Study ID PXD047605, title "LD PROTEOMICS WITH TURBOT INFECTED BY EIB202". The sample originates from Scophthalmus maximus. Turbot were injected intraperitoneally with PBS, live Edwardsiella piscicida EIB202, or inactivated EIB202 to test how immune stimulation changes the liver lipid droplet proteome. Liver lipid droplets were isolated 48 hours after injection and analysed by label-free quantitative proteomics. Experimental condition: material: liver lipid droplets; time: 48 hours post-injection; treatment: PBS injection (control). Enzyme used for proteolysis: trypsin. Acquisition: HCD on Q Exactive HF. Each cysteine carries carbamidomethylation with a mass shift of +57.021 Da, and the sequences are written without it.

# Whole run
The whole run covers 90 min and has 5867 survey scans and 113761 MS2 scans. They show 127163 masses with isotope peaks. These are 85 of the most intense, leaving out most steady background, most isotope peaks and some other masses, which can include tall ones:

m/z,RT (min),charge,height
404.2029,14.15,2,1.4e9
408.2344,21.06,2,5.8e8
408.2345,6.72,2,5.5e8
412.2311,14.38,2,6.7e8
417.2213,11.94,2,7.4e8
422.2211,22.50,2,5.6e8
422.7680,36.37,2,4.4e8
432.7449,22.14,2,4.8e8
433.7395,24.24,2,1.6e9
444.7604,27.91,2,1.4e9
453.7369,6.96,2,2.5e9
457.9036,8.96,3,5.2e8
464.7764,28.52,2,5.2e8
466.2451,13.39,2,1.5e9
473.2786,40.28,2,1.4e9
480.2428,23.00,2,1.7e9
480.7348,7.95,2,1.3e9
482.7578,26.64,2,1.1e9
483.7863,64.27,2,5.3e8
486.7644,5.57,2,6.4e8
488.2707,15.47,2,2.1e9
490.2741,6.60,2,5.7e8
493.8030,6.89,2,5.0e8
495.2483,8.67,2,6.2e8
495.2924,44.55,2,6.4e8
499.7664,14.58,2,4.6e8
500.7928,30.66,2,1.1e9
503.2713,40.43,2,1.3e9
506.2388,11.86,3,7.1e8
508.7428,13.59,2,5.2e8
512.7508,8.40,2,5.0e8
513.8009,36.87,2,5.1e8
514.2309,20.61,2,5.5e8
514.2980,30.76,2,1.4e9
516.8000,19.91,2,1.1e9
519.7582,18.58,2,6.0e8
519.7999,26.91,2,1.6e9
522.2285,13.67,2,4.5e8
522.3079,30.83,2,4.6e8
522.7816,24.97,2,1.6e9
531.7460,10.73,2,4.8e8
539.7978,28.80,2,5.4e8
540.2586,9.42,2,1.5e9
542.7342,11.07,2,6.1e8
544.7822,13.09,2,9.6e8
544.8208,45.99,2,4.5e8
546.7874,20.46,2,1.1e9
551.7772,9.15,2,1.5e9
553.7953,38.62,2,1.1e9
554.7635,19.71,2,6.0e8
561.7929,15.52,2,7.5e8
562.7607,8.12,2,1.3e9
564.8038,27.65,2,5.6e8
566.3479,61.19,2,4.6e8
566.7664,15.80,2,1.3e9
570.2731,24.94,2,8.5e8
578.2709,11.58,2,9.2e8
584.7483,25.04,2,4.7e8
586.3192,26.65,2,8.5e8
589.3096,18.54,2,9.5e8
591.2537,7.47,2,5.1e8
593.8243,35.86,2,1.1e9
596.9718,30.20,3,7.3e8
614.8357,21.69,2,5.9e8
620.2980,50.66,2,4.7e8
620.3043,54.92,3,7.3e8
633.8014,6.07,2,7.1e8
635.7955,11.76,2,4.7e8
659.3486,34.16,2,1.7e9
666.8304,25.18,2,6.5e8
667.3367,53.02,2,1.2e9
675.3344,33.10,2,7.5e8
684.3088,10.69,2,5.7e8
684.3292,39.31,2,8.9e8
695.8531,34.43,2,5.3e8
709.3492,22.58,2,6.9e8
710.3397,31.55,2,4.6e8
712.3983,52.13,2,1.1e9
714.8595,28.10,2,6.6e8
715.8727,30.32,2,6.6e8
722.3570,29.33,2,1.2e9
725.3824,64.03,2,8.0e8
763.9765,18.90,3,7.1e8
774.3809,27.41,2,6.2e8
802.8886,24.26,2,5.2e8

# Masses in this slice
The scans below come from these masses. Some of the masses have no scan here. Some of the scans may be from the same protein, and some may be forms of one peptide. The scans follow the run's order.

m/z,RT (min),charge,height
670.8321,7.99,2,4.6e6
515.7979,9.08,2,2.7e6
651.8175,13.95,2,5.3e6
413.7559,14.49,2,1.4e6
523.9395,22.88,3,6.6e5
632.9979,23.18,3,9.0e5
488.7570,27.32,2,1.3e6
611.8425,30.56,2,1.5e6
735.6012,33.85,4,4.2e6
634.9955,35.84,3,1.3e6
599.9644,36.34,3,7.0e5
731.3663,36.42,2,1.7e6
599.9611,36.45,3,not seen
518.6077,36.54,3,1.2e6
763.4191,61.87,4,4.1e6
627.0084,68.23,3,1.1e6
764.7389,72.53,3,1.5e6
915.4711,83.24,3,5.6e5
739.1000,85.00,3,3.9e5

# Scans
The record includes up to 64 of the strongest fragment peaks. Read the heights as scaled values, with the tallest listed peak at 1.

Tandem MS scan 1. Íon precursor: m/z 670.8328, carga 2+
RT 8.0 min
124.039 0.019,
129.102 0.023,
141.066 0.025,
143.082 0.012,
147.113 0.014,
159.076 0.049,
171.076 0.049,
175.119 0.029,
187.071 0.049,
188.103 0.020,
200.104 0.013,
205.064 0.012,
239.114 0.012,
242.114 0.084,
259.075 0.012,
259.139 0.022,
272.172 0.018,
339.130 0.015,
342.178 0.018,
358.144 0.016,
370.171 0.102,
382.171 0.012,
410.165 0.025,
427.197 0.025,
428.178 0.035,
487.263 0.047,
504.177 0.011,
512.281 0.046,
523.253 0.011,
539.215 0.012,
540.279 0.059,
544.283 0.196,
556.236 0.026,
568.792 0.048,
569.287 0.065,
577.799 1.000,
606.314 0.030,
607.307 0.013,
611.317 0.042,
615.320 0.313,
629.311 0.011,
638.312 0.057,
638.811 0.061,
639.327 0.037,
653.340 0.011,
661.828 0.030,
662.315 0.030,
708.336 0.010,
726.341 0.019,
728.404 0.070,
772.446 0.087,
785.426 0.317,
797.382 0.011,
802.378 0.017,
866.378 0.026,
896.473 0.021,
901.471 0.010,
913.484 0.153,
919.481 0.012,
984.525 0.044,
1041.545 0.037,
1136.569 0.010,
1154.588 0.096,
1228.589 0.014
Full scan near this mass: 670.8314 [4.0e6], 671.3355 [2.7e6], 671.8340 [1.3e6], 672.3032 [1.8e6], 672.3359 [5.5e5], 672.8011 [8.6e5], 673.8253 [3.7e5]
Fragment annotation: no assignments
Sequences that fit: unknown

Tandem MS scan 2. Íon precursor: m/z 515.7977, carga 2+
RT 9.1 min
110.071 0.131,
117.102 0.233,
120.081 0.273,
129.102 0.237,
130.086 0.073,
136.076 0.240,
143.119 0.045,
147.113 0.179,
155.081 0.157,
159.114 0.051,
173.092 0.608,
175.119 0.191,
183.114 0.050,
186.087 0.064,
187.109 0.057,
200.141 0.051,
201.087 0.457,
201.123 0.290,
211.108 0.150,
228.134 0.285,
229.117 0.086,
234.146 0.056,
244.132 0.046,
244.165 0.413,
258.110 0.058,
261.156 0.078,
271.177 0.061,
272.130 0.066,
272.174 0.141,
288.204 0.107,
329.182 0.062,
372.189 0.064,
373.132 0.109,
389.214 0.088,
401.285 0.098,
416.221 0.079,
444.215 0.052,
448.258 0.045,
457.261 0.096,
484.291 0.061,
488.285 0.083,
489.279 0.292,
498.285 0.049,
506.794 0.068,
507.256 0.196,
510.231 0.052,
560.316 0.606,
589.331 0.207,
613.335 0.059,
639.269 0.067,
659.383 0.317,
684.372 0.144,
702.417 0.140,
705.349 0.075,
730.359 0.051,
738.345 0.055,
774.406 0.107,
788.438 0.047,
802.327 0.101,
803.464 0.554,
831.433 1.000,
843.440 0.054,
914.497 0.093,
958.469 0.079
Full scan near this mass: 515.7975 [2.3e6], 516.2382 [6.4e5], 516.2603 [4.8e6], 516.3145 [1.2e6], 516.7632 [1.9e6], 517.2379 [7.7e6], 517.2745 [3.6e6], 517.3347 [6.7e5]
Fragment annotation: y1-H2O at 129.102 | y1-NH3 at 130.086 | y1 at 147.113 | a2 at 200.141 | b2-NH3 at 211.108 | b2 at 228.134 | y2-NH3 at 244.132 | y2 at 261.156 | b3 at 329.182 | y3-NH3 at 372.189 | y3 at 389.214 | y8-H2O++ at 457.261 | y4 at 488.285 | precursor-H2O++ at 506.794 | y5 at 589.331 | y6 at 702.417 | y7 at 803.464 | y8-NH3 at 914.497
Sequences that fit:
* VQTLTVQNK, very strong
Source protein: Ecotropic viral integration site 5 (EVI5, A0A8D2ZMU6)

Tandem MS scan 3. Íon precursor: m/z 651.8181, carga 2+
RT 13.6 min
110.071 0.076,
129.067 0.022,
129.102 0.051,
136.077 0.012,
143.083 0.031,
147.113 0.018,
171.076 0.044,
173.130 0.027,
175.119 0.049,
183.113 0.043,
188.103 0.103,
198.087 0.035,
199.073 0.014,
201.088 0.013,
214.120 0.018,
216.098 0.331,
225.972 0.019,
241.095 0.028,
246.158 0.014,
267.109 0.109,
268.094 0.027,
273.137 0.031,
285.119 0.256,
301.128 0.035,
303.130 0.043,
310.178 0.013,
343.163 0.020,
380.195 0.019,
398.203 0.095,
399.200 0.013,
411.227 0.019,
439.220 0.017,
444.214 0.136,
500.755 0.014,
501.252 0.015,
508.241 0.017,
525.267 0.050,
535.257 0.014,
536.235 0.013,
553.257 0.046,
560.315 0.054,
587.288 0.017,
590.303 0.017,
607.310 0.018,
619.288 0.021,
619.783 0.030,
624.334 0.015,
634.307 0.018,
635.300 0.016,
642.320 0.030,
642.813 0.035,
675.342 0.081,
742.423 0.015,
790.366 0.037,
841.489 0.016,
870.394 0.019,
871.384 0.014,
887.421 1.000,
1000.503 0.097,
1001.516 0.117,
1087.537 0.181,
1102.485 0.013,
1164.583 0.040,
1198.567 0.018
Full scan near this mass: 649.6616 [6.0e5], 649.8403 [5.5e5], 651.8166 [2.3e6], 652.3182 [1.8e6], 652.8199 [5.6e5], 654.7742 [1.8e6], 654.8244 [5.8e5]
Fragment annotation: y1 at 175.119 | a2 at 188.103 | b2-H2O at 198.087 | b2-NH3 at 199.073 | int. NV at 214.120 | b2 at 216.098 | y2 at 246.158 | b3-H2O at 285.119 | b3 at 303.130 | b4-H2O at 398.203 | y8++ at 444.214 | y9++ at 500.755 | y9++ 13C at 501.252 | y5 at 560.315 | precursor-H2O++ at 642.813 | y6 at 675.342 | y7 at 790.366 | y8-NH3 at 870.394 | y8 at 887.421 | y9 at 1000.503 | y10 at 1087.537
Sequences that fit:
* NTSLPDDTNVAR, very strong
Source protein: Ecotropic viral integration site 5 (EVI5, A0A8D2ZMU6)
Looks chimeric with: HYCVVANPVSR (2+, m/z 651.32): b2 at 301.128 | y7 at 742.423 | y8 at 841.489 | y9 at 1001.516 | y10 at 1164.583

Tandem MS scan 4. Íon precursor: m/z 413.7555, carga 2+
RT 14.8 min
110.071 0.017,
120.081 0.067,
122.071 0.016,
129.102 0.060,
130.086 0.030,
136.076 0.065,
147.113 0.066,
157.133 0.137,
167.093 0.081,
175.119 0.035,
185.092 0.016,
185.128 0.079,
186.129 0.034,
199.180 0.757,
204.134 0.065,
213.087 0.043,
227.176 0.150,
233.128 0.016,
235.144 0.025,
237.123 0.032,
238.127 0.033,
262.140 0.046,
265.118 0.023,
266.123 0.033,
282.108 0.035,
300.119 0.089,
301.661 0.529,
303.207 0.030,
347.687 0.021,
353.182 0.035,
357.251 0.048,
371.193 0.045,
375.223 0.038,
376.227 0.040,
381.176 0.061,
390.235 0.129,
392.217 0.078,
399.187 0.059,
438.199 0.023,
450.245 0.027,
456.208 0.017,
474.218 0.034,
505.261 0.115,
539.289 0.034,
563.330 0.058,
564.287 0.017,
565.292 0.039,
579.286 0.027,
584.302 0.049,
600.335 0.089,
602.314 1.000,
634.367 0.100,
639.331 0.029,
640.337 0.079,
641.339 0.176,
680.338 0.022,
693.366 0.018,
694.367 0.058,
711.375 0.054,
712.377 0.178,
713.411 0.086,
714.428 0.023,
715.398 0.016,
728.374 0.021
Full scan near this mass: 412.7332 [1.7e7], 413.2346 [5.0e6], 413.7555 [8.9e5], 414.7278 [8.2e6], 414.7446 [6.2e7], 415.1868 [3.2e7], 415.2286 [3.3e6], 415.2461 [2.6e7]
Fragment annotation: no assignments
Sequences that fit: no peptide assigned

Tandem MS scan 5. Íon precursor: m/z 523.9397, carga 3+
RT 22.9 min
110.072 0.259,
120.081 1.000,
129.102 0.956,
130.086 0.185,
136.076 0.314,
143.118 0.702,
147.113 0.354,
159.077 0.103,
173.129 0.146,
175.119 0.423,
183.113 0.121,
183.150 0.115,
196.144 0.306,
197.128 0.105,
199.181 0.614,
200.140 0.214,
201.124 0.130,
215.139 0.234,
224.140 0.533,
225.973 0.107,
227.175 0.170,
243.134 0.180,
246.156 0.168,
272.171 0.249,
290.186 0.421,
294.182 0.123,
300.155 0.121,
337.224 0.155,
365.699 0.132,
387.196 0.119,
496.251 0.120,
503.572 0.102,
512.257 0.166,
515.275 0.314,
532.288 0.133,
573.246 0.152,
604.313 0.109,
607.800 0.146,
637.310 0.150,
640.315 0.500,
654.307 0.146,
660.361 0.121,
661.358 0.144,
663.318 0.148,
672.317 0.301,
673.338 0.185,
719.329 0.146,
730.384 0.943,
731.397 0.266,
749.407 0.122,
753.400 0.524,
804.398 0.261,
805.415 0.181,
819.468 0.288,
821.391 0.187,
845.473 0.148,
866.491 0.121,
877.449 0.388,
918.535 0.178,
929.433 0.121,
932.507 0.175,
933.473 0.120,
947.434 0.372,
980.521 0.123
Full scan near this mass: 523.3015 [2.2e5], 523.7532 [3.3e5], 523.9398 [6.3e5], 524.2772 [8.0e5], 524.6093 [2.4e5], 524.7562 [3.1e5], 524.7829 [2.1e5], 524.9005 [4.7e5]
Fragment annotation: immonium H at 110.072 | y1 at 175.119 | a2 at 199.181 | b2 at 227.175 | y2 at 246.156 | y4 at 512.257 | y10++ at 607.800 | y5 at 640.315 | y11-H2O++ at 663.318 | y11++ at 672.317 | y6 at 753.400 | y7 at 866.491 | y8 at 980.521
Sequences that fit:
* LLESM(ox)NLIQEHAR, very strong
Source protein: Hormone-sensitive lipase (F2P81_002105, A0A6A4TDB9)

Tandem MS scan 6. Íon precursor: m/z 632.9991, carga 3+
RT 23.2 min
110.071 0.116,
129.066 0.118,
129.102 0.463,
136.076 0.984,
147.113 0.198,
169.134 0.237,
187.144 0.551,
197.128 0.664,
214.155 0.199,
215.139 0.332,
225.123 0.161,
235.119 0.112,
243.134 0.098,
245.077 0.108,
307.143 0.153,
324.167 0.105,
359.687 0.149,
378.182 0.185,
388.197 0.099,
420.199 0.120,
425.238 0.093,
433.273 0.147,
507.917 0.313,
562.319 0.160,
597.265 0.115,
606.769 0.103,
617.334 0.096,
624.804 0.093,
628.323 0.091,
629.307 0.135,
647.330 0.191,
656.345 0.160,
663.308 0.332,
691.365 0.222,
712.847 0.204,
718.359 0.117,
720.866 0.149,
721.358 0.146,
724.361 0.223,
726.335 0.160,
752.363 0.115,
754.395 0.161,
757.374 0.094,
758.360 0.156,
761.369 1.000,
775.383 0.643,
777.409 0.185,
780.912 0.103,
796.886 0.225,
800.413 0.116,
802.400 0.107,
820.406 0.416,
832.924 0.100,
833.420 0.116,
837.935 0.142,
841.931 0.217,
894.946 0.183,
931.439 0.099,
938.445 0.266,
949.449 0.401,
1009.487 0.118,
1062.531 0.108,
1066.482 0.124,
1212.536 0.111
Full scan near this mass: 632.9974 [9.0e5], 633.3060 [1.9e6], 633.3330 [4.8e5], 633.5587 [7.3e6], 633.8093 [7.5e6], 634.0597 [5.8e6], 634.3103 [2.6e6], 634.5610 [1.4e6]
Fragment annotation: immonium H at 110.071 | a2 at 187.144 | b2-H2O at 197.128 | b2 at 215.139 | y7-H2O++ at 425.238 | y5 at 617.334 | y11++ at 656.345 | y12++ at 720.866 | y6 at 754.395 | y13++ at 777.409 | b14-NH3++ at 796.886 | y14-H2O++ at 832.924 | y14-NH3++ at 833.420 | y14++ at 841.931
Sequences that fit:
* TLELETQSQIHSNQLR, strong
Source protein: Ecotropic viral integration site 5 (EVI5, A0A8D2ZMU6)
Looks chimeric with: QLEDEQNNLKEQLEEEESAKK (4+, m/z 633.56): y1 at 147.113 | y5 at 562.319 | y6 at 691.365 | y7 at 820.406 | y8 at 949.449 | y9 at 1062.531

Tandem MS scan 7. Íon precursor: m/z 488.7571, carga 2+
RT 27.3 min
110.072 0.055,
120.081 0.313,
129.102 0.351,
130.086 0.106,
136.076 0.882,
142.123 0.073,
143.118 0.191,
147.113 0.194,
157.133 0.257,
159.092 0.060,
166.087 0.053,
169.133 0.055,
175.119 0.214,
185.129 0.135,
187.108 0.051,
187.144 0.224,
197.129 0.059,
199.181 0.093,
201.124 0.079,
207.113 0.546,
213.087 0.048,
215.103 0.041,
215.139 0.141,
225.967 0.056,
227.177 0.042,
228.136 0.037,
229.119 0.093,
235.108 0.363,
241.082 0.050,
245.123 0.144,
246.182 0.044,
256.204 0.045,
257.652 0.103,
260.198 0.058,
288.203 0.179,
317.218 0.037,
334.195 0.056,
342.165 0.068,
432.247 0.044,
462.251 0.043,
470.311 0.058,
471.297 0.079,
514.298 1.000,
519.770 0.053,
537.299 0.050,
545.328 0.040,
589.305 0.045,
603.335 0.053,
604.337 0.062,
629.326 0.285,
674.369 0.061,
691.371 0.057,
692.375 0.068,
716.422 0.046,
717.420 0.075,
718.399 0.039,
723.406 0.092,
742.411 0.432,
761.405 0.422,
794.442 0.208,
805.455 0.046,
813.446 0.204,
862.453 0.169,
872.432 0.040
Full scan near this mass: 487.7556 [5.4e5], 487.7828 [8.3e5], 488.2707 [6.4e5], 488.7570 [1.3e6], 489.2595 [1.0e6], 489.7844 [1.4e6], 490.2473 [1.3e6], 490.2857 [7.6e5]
Fragment annotation: immonium Y at 136.076 | int. AI-CO at 157.133 | y1 at 175.119 | int. AI at 185.129 | int. ID-CO at 201.124 | a2 at 207.113 | int. DP at 213.087 | int. ID at 229.119 | b2 at 235.108 | y4++ at 257.652 | y2 at 288.203 | y4 at 514.298 | y5 at 629.326 | y6 at 742.411 | y7 at 813.446
Sequences that fit:
* YAIDPELR, very strong
Source protein: Hormone-sensitive lipase (F2P81_002105, A0A6A4TDB9)

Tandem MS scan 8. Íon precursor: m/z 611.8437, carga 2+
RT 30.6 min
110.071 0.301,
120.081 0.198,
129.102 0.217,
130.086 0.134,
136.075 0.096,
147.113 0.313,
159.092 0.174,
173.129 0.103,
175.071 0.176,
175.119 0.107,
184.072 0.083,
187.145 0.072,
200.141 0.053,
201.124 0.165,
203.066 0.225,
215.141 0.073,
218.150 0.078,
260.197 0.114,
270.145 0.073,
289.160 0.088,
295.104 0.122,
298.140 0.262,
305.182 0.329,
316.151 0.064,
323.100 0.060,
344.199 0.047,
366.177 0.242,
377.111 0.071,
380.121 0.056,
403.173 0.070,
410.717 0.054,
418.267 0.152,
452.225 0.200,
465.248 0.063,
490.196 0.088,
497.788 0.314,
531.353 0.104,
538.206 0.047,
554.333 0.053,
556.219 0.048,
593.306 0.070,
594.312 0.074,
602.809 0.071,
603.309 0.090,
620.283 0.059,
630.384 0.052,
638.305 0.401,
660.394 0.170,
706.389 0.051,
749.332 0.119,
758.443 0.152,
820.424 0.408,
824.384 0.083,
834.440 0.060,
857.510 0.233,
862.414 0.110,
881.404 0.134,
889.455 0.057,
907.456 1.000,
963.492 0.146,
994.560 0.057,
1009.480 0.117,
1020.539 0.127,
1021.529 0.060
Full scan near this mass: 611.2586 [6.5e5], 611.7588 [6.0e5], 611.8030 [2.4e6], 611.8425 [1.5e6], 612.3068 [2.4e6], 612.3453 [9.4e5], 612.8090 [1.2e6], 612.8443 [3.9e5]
Fragment annotation: immonium H at 110.071 | y1-H2O at 129.102 | y1-NH3 at 130.086 | y1 at 147.113 | a2 at 201.124 | y2 at 260.197 | b3 at 366.177 | b4 at 465.248 | y8++ at 497.788 | y9++ at 554.333 | b5 at 593.306 | y5 at 630.384 | b6 at 706.389 | y6 at 758.443 | b7 at 834.440 | y7 at 857.510 | b8 at 963.492 | y8 at 994.560
Sequences that fit:
* DLHVQLQEIK, very strong
Source protein: Ecotropic viral integration site 5 (EVI5, A0A8D2ZMU6)

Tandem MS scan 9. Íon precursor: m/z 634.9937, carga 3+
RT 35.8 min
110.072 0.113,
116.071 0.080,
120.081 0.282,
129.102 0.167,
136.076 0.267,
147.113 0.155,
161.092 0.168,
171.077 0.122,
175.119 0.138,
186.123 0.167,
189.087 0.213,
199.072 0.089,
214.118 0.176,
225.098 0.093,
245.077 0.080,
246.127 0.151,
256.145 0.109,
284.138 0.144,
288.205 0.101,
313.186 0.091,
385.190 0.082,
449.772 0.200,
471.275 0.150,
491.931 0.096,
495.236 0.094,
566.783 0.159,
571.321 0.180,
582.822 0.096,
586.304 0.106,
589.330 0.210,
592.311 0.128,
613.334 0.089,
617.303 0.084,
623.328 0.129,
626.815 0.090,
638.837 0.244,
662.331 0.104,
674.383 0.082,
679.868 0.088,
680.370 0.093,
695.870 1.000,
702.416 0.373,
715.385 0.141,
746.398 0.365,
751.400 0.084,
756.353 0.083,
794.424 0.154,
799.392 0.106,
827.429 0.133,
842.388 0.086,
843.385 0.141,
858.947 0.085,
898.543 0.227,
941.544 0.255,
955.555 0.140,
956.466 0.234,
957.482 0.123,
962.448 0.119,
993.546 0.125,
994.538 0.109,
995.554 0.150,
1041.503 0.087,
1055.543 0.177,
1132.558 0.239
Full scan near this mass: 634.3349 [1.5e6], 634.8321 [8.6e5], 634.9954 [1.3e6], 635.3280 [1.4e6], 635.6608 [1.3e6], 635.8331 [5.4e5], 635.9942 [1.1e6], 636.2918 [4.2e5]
Fragment annotation: no assignments
Sequences that fit: no peptide assigned

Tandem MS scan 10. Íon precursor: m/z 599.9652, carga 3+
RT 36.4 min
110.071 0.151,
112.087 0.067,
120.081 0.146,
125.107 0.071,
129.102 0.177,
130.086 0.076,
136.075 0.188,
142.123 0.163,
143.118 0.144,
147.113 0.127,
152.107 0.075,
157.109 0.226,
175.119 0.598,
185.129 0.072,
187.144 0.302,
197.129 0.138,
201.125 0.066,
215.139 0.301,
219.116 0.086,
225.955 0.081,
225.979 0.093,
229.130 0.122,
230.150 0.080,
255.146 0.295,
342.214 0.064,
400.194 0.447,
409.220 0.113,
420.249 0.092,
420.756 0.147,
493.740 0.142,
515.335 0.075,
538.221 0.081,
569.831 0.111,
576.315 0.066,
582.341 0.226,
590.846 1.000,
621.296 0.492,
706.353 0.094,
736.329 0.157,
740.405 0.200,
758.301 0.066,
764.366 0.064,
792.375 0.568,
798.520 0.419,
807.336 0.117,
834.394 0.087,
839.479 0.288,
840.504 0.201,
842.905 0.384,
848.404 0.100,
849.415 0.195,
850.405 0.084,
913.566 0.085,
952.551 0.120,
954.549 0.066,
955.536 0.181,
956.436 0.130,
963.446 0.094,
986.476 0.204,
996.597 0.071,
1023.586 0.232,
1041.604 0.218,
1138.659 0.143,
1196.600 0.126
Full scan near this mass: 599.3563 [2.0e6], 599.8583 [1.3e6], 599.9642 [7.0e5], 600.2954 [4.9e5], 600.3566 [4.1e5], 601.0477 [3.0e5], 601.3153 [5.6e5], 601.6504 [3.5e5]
Fragment annotation: immonium H at 110.071 | immonium R-NH3 at 112.087 | immonium Y at 136.075 | y1-H2O at 157.109 | y1 at 175.119 | a2 at 187.144 | b2-H2O at 197.129 | b2 at 215.139 | y2-NH3 at 229.130 | y3 at 409.220 | y8++ at 493.740 | int. PLHLD at 576.315 | y5 at 621.296 | y12++ at 706.353 | y6 at 736.329 | y14++ at 792.375 | y15-NH3++ at 834.394 | y15++ at 842.905 | y7 at 849.415 | y8 at 986.476 | y10 at 1196.600
Sequences that fit:
* LTGDTNPLHLDPDYAR, very strong
Source protein: Hydroxyacyl-thioester dehydratase type 2 (LOC118309477, A0A6A4SXL7)
Looks chimeric with: RQDLLNVLAR (2+, m/z 599.36): b3 at 400.194 | b6 at 740.405 | y7 at 798.520 | b7 at 839.479 | y9 at 1041.604

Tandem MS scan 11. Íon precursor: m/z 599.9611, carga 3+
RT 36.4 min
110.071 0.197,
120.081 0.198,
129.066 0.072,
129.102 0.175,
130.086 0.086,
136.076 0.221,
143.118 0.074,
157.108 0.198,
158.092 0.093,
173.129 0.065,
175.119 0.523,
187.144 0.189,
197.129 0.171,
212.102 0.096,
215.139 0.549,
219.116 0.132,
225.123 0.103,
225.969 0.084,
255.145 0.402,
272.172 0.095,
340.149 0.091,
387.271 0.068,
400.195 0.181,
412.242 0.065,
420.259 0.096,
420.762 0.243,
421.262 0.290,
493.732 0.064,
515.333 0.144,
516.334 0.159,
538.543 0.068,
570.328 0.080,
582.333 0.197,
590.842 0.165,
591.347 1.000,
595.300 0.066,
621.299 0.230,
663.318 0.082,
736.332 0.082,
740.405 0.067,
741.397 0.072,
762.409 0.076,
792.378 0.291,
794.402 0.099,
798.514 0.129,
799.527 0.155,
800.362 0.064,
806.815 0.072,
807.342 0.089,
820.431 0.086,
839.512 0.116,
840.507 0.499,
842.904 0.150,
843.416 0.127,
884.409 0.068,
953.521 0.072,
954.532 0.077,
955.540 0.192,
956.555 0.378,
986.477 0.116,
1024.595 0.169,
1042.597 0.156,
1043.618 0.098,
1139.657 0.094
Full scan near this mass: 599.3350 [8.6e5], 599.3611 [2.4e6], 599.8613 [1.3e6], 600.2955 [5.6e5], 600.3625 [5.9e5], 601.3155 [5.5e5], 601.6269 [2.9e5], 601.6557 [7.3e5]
The same precursor as scan 10 and at about the same time. Recurring here: scan 10's b2, y1, y5, y6, y8, y8++, y14++ and y15++.
Fragment annotation: immonium H at 110.071 | immonium Y at 136.076 | y1-H2O at 157.108 | y1-NH3 at 158.092 | y1 at 175.119 | a2 at 187.144 | b2-H2O at 197.129 | b2 at 215.139 | y8++ at 493.732 | y5 at 621.299 | y6 at 736.332 | y14++ at 792.378 | b8-H2O at 794.402 | y15++ at 842.904 | y8 at 986.477
Sequences that fit:
* LTGDTNPLHLDPDYAR, strong
Source protein: Hydroxyacyl-thioester dehydratase type 2 (LOC118309477, A0A6A4SXL7)

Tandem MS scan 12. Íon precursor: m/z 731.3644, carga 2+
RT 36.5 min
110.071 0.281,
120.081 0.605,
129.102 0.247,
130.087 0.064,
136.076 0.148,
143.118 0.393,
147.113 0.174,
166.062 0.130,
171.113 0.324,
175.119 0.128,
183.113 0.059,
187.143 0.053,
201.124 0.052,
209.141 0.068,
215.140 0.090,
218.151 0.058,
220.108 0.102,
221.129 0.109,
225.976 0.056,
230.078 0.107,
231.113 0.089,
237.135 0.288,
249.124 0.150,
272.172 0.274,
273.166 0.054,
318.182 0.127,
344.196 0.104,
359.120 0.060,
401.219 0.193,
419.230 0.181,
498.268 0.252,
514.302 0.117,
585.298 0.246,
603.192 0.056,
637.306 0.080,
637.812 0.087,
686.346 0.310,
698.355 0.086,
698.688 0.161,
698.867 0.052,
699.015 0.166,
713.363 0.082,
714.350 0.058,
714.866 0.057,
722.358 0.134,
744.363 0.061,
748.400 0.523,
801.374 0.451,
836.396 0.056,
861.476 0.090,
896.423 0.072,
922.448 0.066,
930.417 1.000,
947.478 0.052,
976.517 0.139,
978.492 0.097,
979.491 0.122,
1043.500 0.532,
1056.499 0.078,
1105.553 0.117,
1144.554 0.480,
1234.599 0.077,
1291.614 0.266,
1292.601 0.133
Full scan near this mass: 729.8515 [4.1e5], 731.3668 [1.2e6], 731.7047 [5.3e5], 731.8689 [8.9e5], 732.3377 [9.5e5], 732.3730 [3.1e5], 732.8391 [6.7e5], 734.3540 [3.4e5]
Fragment annotation: immonium F at 120.081 | a2 at 143.118 | b2 at 171.113 | y1 at 175.119 | int. TL-CO at 187.143 | int. TL at 215.140 | int. FT-CO at 221.129 | int. FT-H2O at 231.113 | int. FT at 249.124 | y2 at 272.172 | b3 at 318.182 | y3 at 401.219 | b4 at 419.230 | y4 at 498.268 | b5-H2O at 514.302 | y5 at 585.298 | y11-H2O++ at 637.306 | y11-H2O++ 13C at 637.812 | y6 at 686.346 | precursor-H2O++ at 722.358 | y7 at 801.374 | y8 at 930.417 | y9 at 1043.500 | y10 at 1144.554 | y11 at 1291.614
Sequences that fit:
* AVFTLEDTSPEPR, very strong
Source protein: Hormone-sensitive lipase (F2P81_002105, A0A6A4TDB9)
Looks chimeric with: NDEEDIPEAYLR (2+, m/z 732.33): b2 at 230.078 | b3 at 359.120 | b5 at 603.192 | y6 at 748.400 | y8 at 976.517 | y9 at 1105.553 | y10 at 1234.599

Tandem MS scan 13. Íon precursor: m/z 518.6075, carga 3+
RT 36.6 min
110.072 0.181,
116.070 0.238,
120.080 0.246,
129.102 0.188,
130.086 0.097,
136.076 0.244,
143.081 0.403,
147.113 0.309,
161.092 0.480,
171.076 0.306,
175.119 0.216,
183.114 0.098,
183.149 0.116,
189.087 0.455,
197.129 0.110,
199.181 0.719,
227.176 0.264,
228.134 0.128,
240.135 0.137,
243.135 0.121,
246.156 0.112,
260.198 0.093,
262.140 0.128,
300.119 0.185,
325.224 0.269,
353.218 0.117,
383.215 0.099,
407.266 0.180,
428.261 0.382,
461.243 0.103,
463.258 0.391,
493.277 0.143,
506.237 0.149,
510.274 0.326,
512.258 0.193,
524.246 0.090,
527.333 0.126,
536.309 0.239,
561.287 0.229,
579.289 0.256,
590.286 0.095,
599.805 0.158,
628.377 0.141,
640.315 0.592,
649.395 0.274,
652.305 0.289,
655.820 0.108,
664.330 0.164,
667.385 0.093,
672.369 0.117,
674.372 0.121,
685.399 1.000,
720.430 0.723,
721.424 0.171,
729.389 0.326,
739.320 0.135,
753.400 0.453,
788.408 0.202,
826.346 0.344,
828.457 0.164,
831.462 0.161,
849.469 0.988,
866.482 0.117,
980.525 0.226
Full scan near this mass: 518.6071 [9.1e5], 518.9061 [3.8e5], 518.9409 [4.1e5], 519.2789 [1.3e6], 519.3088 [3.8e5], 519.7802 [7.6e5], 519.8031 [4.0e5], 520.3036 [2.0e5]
Compared with scan 5, this peptide measures about 16.00 Da lighter. Recurring here: that scan's b2, y1, y2, y4, y5, y6, y7 and y8. Moved by the same mass, divided by the ion's charge: that scan's y10++ to 599.805, y11++ to 664.330.
Fragment annotation: immonium H at 110.072 | y1 at 175.119 | a2 at 199.181 | b2 at 227.176 | y2 at 246.156 | y3 at 383.215 | y4 at 512.258 | y10++ at 599.805 | y5 at 640.315 | y11-NH3++ at 655.820 | y11++ at 664.330 | y6 at 753.400 | y7 at 866.482 | y8 at 980.525
Sequences that fit:
* LLESMNLIQEHAR, very strong
Source protein: Hormone-sensitive lipase (F2P81_002105, A0A6A4TDB9)
Looks chimeric with: STEALEFIK (2+, m/z 519.28): y1 at 147.113 | b2 at 189.087 | y2 at 260.198 | y3 at 407.266 | y4 at 536.309 | y5 at 649.395 | y6 at 720.430 | y7 at 849.469

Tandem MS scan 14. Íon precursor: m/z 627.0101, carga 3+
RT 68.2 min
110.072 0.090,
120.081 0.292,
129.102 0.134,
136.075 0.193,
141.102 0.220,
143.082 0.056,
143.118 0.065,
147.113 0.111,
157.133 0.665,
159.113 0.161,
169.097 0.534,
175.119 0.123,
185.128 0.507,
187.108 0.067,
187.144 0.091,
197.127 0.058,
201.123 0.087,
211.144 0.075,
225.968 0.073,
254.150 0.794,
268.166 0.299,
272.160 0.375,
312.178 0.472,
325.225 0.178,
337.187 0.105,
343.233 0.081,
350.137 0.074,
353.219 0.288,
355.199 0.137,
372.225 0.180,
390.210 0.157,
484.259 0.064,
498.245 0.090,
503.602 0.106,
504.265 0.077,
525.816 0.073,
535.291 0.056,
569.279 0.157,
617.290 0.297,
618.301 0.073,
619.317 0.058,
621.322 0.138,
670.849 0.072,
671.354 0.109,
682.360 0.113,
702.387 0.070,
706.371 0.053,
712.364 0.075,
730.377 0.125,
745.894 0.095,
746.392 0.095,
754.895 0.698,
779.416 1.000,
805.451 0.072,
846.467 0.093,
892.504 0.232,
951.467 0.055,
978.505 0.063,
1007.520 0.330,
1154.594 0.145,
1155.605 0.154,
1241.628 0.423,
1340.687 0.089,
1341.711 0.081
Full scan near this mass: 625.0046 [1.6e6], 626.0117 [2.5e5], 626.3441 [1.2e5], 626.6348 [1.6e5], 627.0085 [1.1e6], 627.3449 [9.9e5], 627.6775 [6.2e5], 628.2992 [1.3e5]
Fragment annotation: immonium H at 110.072 | immonium F at 120.081 | int. PA-CO at 141.102 | int. AA at 143.082 | a2 at 157.133 | int. SV-CO at 159.113 | int. PA at 169.097 | y1 at 175.119 | b2 at 185.128 | int. SV at 187.108 | int. VP at 197.127 | int. LS at 201.123 | int. LP at 211.144 | b3-H2O at 254.150 | int. VPA at 268.166 | b3 at 272.160 | y2 at 312.178 | int. SFD at 350.137 | b4-H2O at 353.219 | int. SVPA at 355.199 | y7++ at 390.210 | y4 at 498.245 | y9++ at 504.265 | y5 at 569.279 | int. PAVSFD at 617.290 | y11++ at 621.322 | y12++ at 670.849 | y12++ 13C at 671.354 | y6 at 682.360 | y13++ at 706.371 | y14-H2O++ at 745.894 | y14-H2O++ 13C at 746.392 | y14++ at 754.895 | y7 at 779.416 | y8 at 892.504 | y9 at 1007.520 | y10 at 1154.594 | y10 13C at 1155.605 | y11 at 1241.628 | y12 at 1340.687
Sequences that fit:
* ALSVPAVSFDLPLAADHR, very strong
Source protein: Hormone-sensitive lipase (F2P81_002105, A0A6A4TDB9)

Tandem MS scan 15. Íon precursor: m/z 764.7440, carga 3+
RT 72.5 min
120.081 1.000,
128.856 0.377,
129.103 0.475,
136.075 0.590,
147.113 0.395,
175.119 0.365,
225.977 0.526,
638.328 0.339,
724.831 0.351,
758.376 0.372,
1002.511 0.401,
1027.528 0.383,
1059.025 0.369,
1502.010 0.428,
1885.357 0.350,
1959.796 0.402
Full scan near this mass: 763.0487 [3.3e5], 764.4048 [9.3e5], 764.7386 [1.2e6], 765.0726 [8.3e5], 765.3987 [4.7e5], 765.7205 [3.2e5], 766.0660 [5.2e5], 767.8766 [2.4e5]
Fragment annotation: no assignments
Sequences that fit: none found

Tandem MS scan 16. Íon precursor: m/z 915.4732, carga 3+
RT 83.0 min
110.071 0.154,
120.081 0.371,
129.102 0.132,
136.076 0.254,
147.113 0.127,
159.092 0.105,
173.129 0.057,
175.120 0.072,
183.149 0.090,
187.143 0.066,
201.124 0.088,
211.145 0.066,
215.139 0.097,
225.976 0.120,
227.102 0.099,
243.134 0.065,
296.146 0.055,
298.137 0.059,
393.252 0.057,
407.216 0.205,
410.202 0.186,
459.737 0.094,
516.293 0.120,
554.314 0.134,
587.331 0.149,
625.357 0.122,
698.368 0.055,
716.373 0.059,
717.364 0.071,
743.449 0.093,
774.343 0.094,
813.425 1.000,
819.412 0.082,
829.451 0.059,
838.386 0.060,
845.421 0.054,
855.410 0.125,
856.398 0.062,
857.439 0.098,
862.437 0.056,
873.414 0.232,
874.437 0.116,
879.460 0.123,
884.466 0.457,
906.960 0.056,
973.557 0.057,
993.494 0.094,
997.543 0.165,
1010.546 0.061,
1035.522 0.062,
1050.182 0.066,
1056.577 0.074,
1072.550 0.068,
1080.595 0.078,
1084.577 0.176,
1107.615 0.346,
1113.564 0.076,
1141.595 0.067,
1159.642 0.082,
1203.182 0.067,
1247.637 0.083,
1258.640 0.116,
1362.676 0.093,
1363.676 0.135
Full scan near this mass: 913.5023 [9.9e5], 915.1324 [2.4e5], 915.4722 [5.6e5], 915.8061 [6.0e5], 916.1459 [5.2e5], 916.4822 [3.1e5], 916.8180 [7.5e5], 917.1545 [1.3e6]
Fragment annotation: immonium F at 120.081 | immonium Y at 136.076 | immonium W at 159.092 | int. LS-CO at 173.129 | y1 at 175.120 | int. PI-CO at 183.149 | int. LS at 201.124 | int. PI at 211.145 | int. PE at 227.102 | y7++ at 407.216 | y4 at 516.293 | y5 at 587.331 | int. PILSVD at 625.357 | y6-H2O at 698.368 | y6 at 716.373 | b7 at 774.343 | y7 at 813.425 | a8 at 845.421 | b8-H2O at 855.410 | b8 at 873.414 | y16-NH3++ at 879.460 | y8 at 884.466 | y9 at 997.543 | y10 at 1084.577 | y11 at 1247.637 | y12 at 1362.676 | y12 13C at 1363.676
Sequences that fit:
* SWSQDLGVPILSVDYSLAPEAPFPR, very strong
Source protein: Hormone-sensitive lipase (F2P81_002105, A0A6A4TDB9)

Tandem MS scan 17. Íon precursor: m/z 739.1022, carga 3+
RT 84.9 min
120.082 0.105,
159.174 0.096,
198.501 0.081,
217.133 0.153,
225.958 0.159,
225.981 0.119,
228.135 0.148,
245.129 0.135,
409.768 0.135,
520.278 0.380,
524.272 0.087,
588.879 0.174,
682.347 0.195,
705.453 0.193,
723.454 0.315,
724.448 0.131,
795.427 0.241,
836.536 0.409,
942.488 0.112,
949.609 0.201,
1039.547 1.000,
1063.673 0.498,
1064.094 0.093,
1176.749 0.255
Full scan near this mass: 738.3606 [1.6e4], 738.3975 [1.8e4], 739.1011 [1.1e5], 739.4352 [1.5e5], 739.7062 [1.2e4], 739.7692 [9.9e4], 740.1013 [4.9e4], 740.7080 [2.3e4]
Fragment annotation: immonium F at 120.082 | int. PF-CO at 217.133 | int. LN at 228.135 | int. PF at 245.129 | b8-H2O++ at 409.768 | y9++ at 520.278 | y4 at 524.272 | b11++ at 588.879 | y6 at 682.347 | b7 at 723.454 | y7 at 795.427 | b8 at 836.536 | y8 at 942.488 | y9 at 1039.547 | b10 at 1063.673 | b11 at 1176.749
Sequences that fit:
* RIPVLGSILNLPFISAYVDK, strong
Source protein: Golgi transport 1Ba (GOLT1B, A0A2U9B237)

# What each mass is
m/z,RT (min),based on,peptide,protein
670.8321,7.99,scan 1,unknown,-
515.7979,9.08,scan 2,VQTLTVQNK,EVI5
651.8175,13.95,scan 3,NTSLPDDTNVAR,EVI5
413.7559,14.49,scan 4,unknown,-
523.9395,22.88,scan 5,LLESM(ox)NLIQEHAR,Hormone-sensitive lipase (A0A6A4TDB9)
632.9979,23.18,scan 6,TLELETQSQIHSNQLR,EVI5
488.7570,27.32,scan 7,YAIDPELR,Hormone-sensitive lipase (A0A6A4TDB9)
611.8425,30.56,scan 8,DLHVQLQEIK,EVI5
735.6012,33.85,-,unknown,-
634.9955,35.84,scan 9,unknown,-
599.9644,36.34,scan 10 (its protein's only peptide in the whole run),LTGDTNPLHLDPDYAR,Hydroxyacyl-thioester dehydratase type 2 (A0A6A4SXL7) (rests on one peptide)
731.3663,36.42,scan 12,AVFTLEDTSPEPR,Hormone-sensitive lipase (A0A6A4TDB9)
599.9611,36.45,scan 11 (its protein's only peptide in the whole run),LTGDTNPLHLDPDYAR,Hydroxyacyl-thioester dehydratase type 2 (A0A6A4SXL7) (rests on one peptide)
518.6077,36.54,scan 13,LLESMNLIQEHAR,Hormone-sensitive lipase (A0A6A4TDB9)
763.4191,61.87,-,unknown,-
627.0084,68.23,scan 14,ALSVPAVSFDLPLAADHR,Hormone-sensitive lipase (A0A6A4TDB9)
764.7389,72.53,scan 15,unknown,-
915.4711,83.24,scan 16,SWSQDLGVPILSVDYSLAPEAPFPR,Hormone-sensitive lipase (A0A6A4TDB9)
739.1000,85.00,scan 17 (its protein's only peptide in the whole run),RIPVLGSILNLPFISAYVDK,GOLT1B (rests on one peptide)

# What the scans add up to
- Scans 2, 3, 6 and 8: 4 peptides of Ecotropic viral integration site 5 (EVI5, A0A8D2ZMU6). These scans cover residues 496-507, 588-603 and 616-634 of its 817 residues.
- Scans 5, 7, 12, 13, 14 and 16: 5 peptides of Hormone-sensitive lipase (F2P81_002105, A0A6A4TDB9). These scans cover residues 67-79, 249-256, 300-317, 403-427 and 786-798 of its 1407 residues.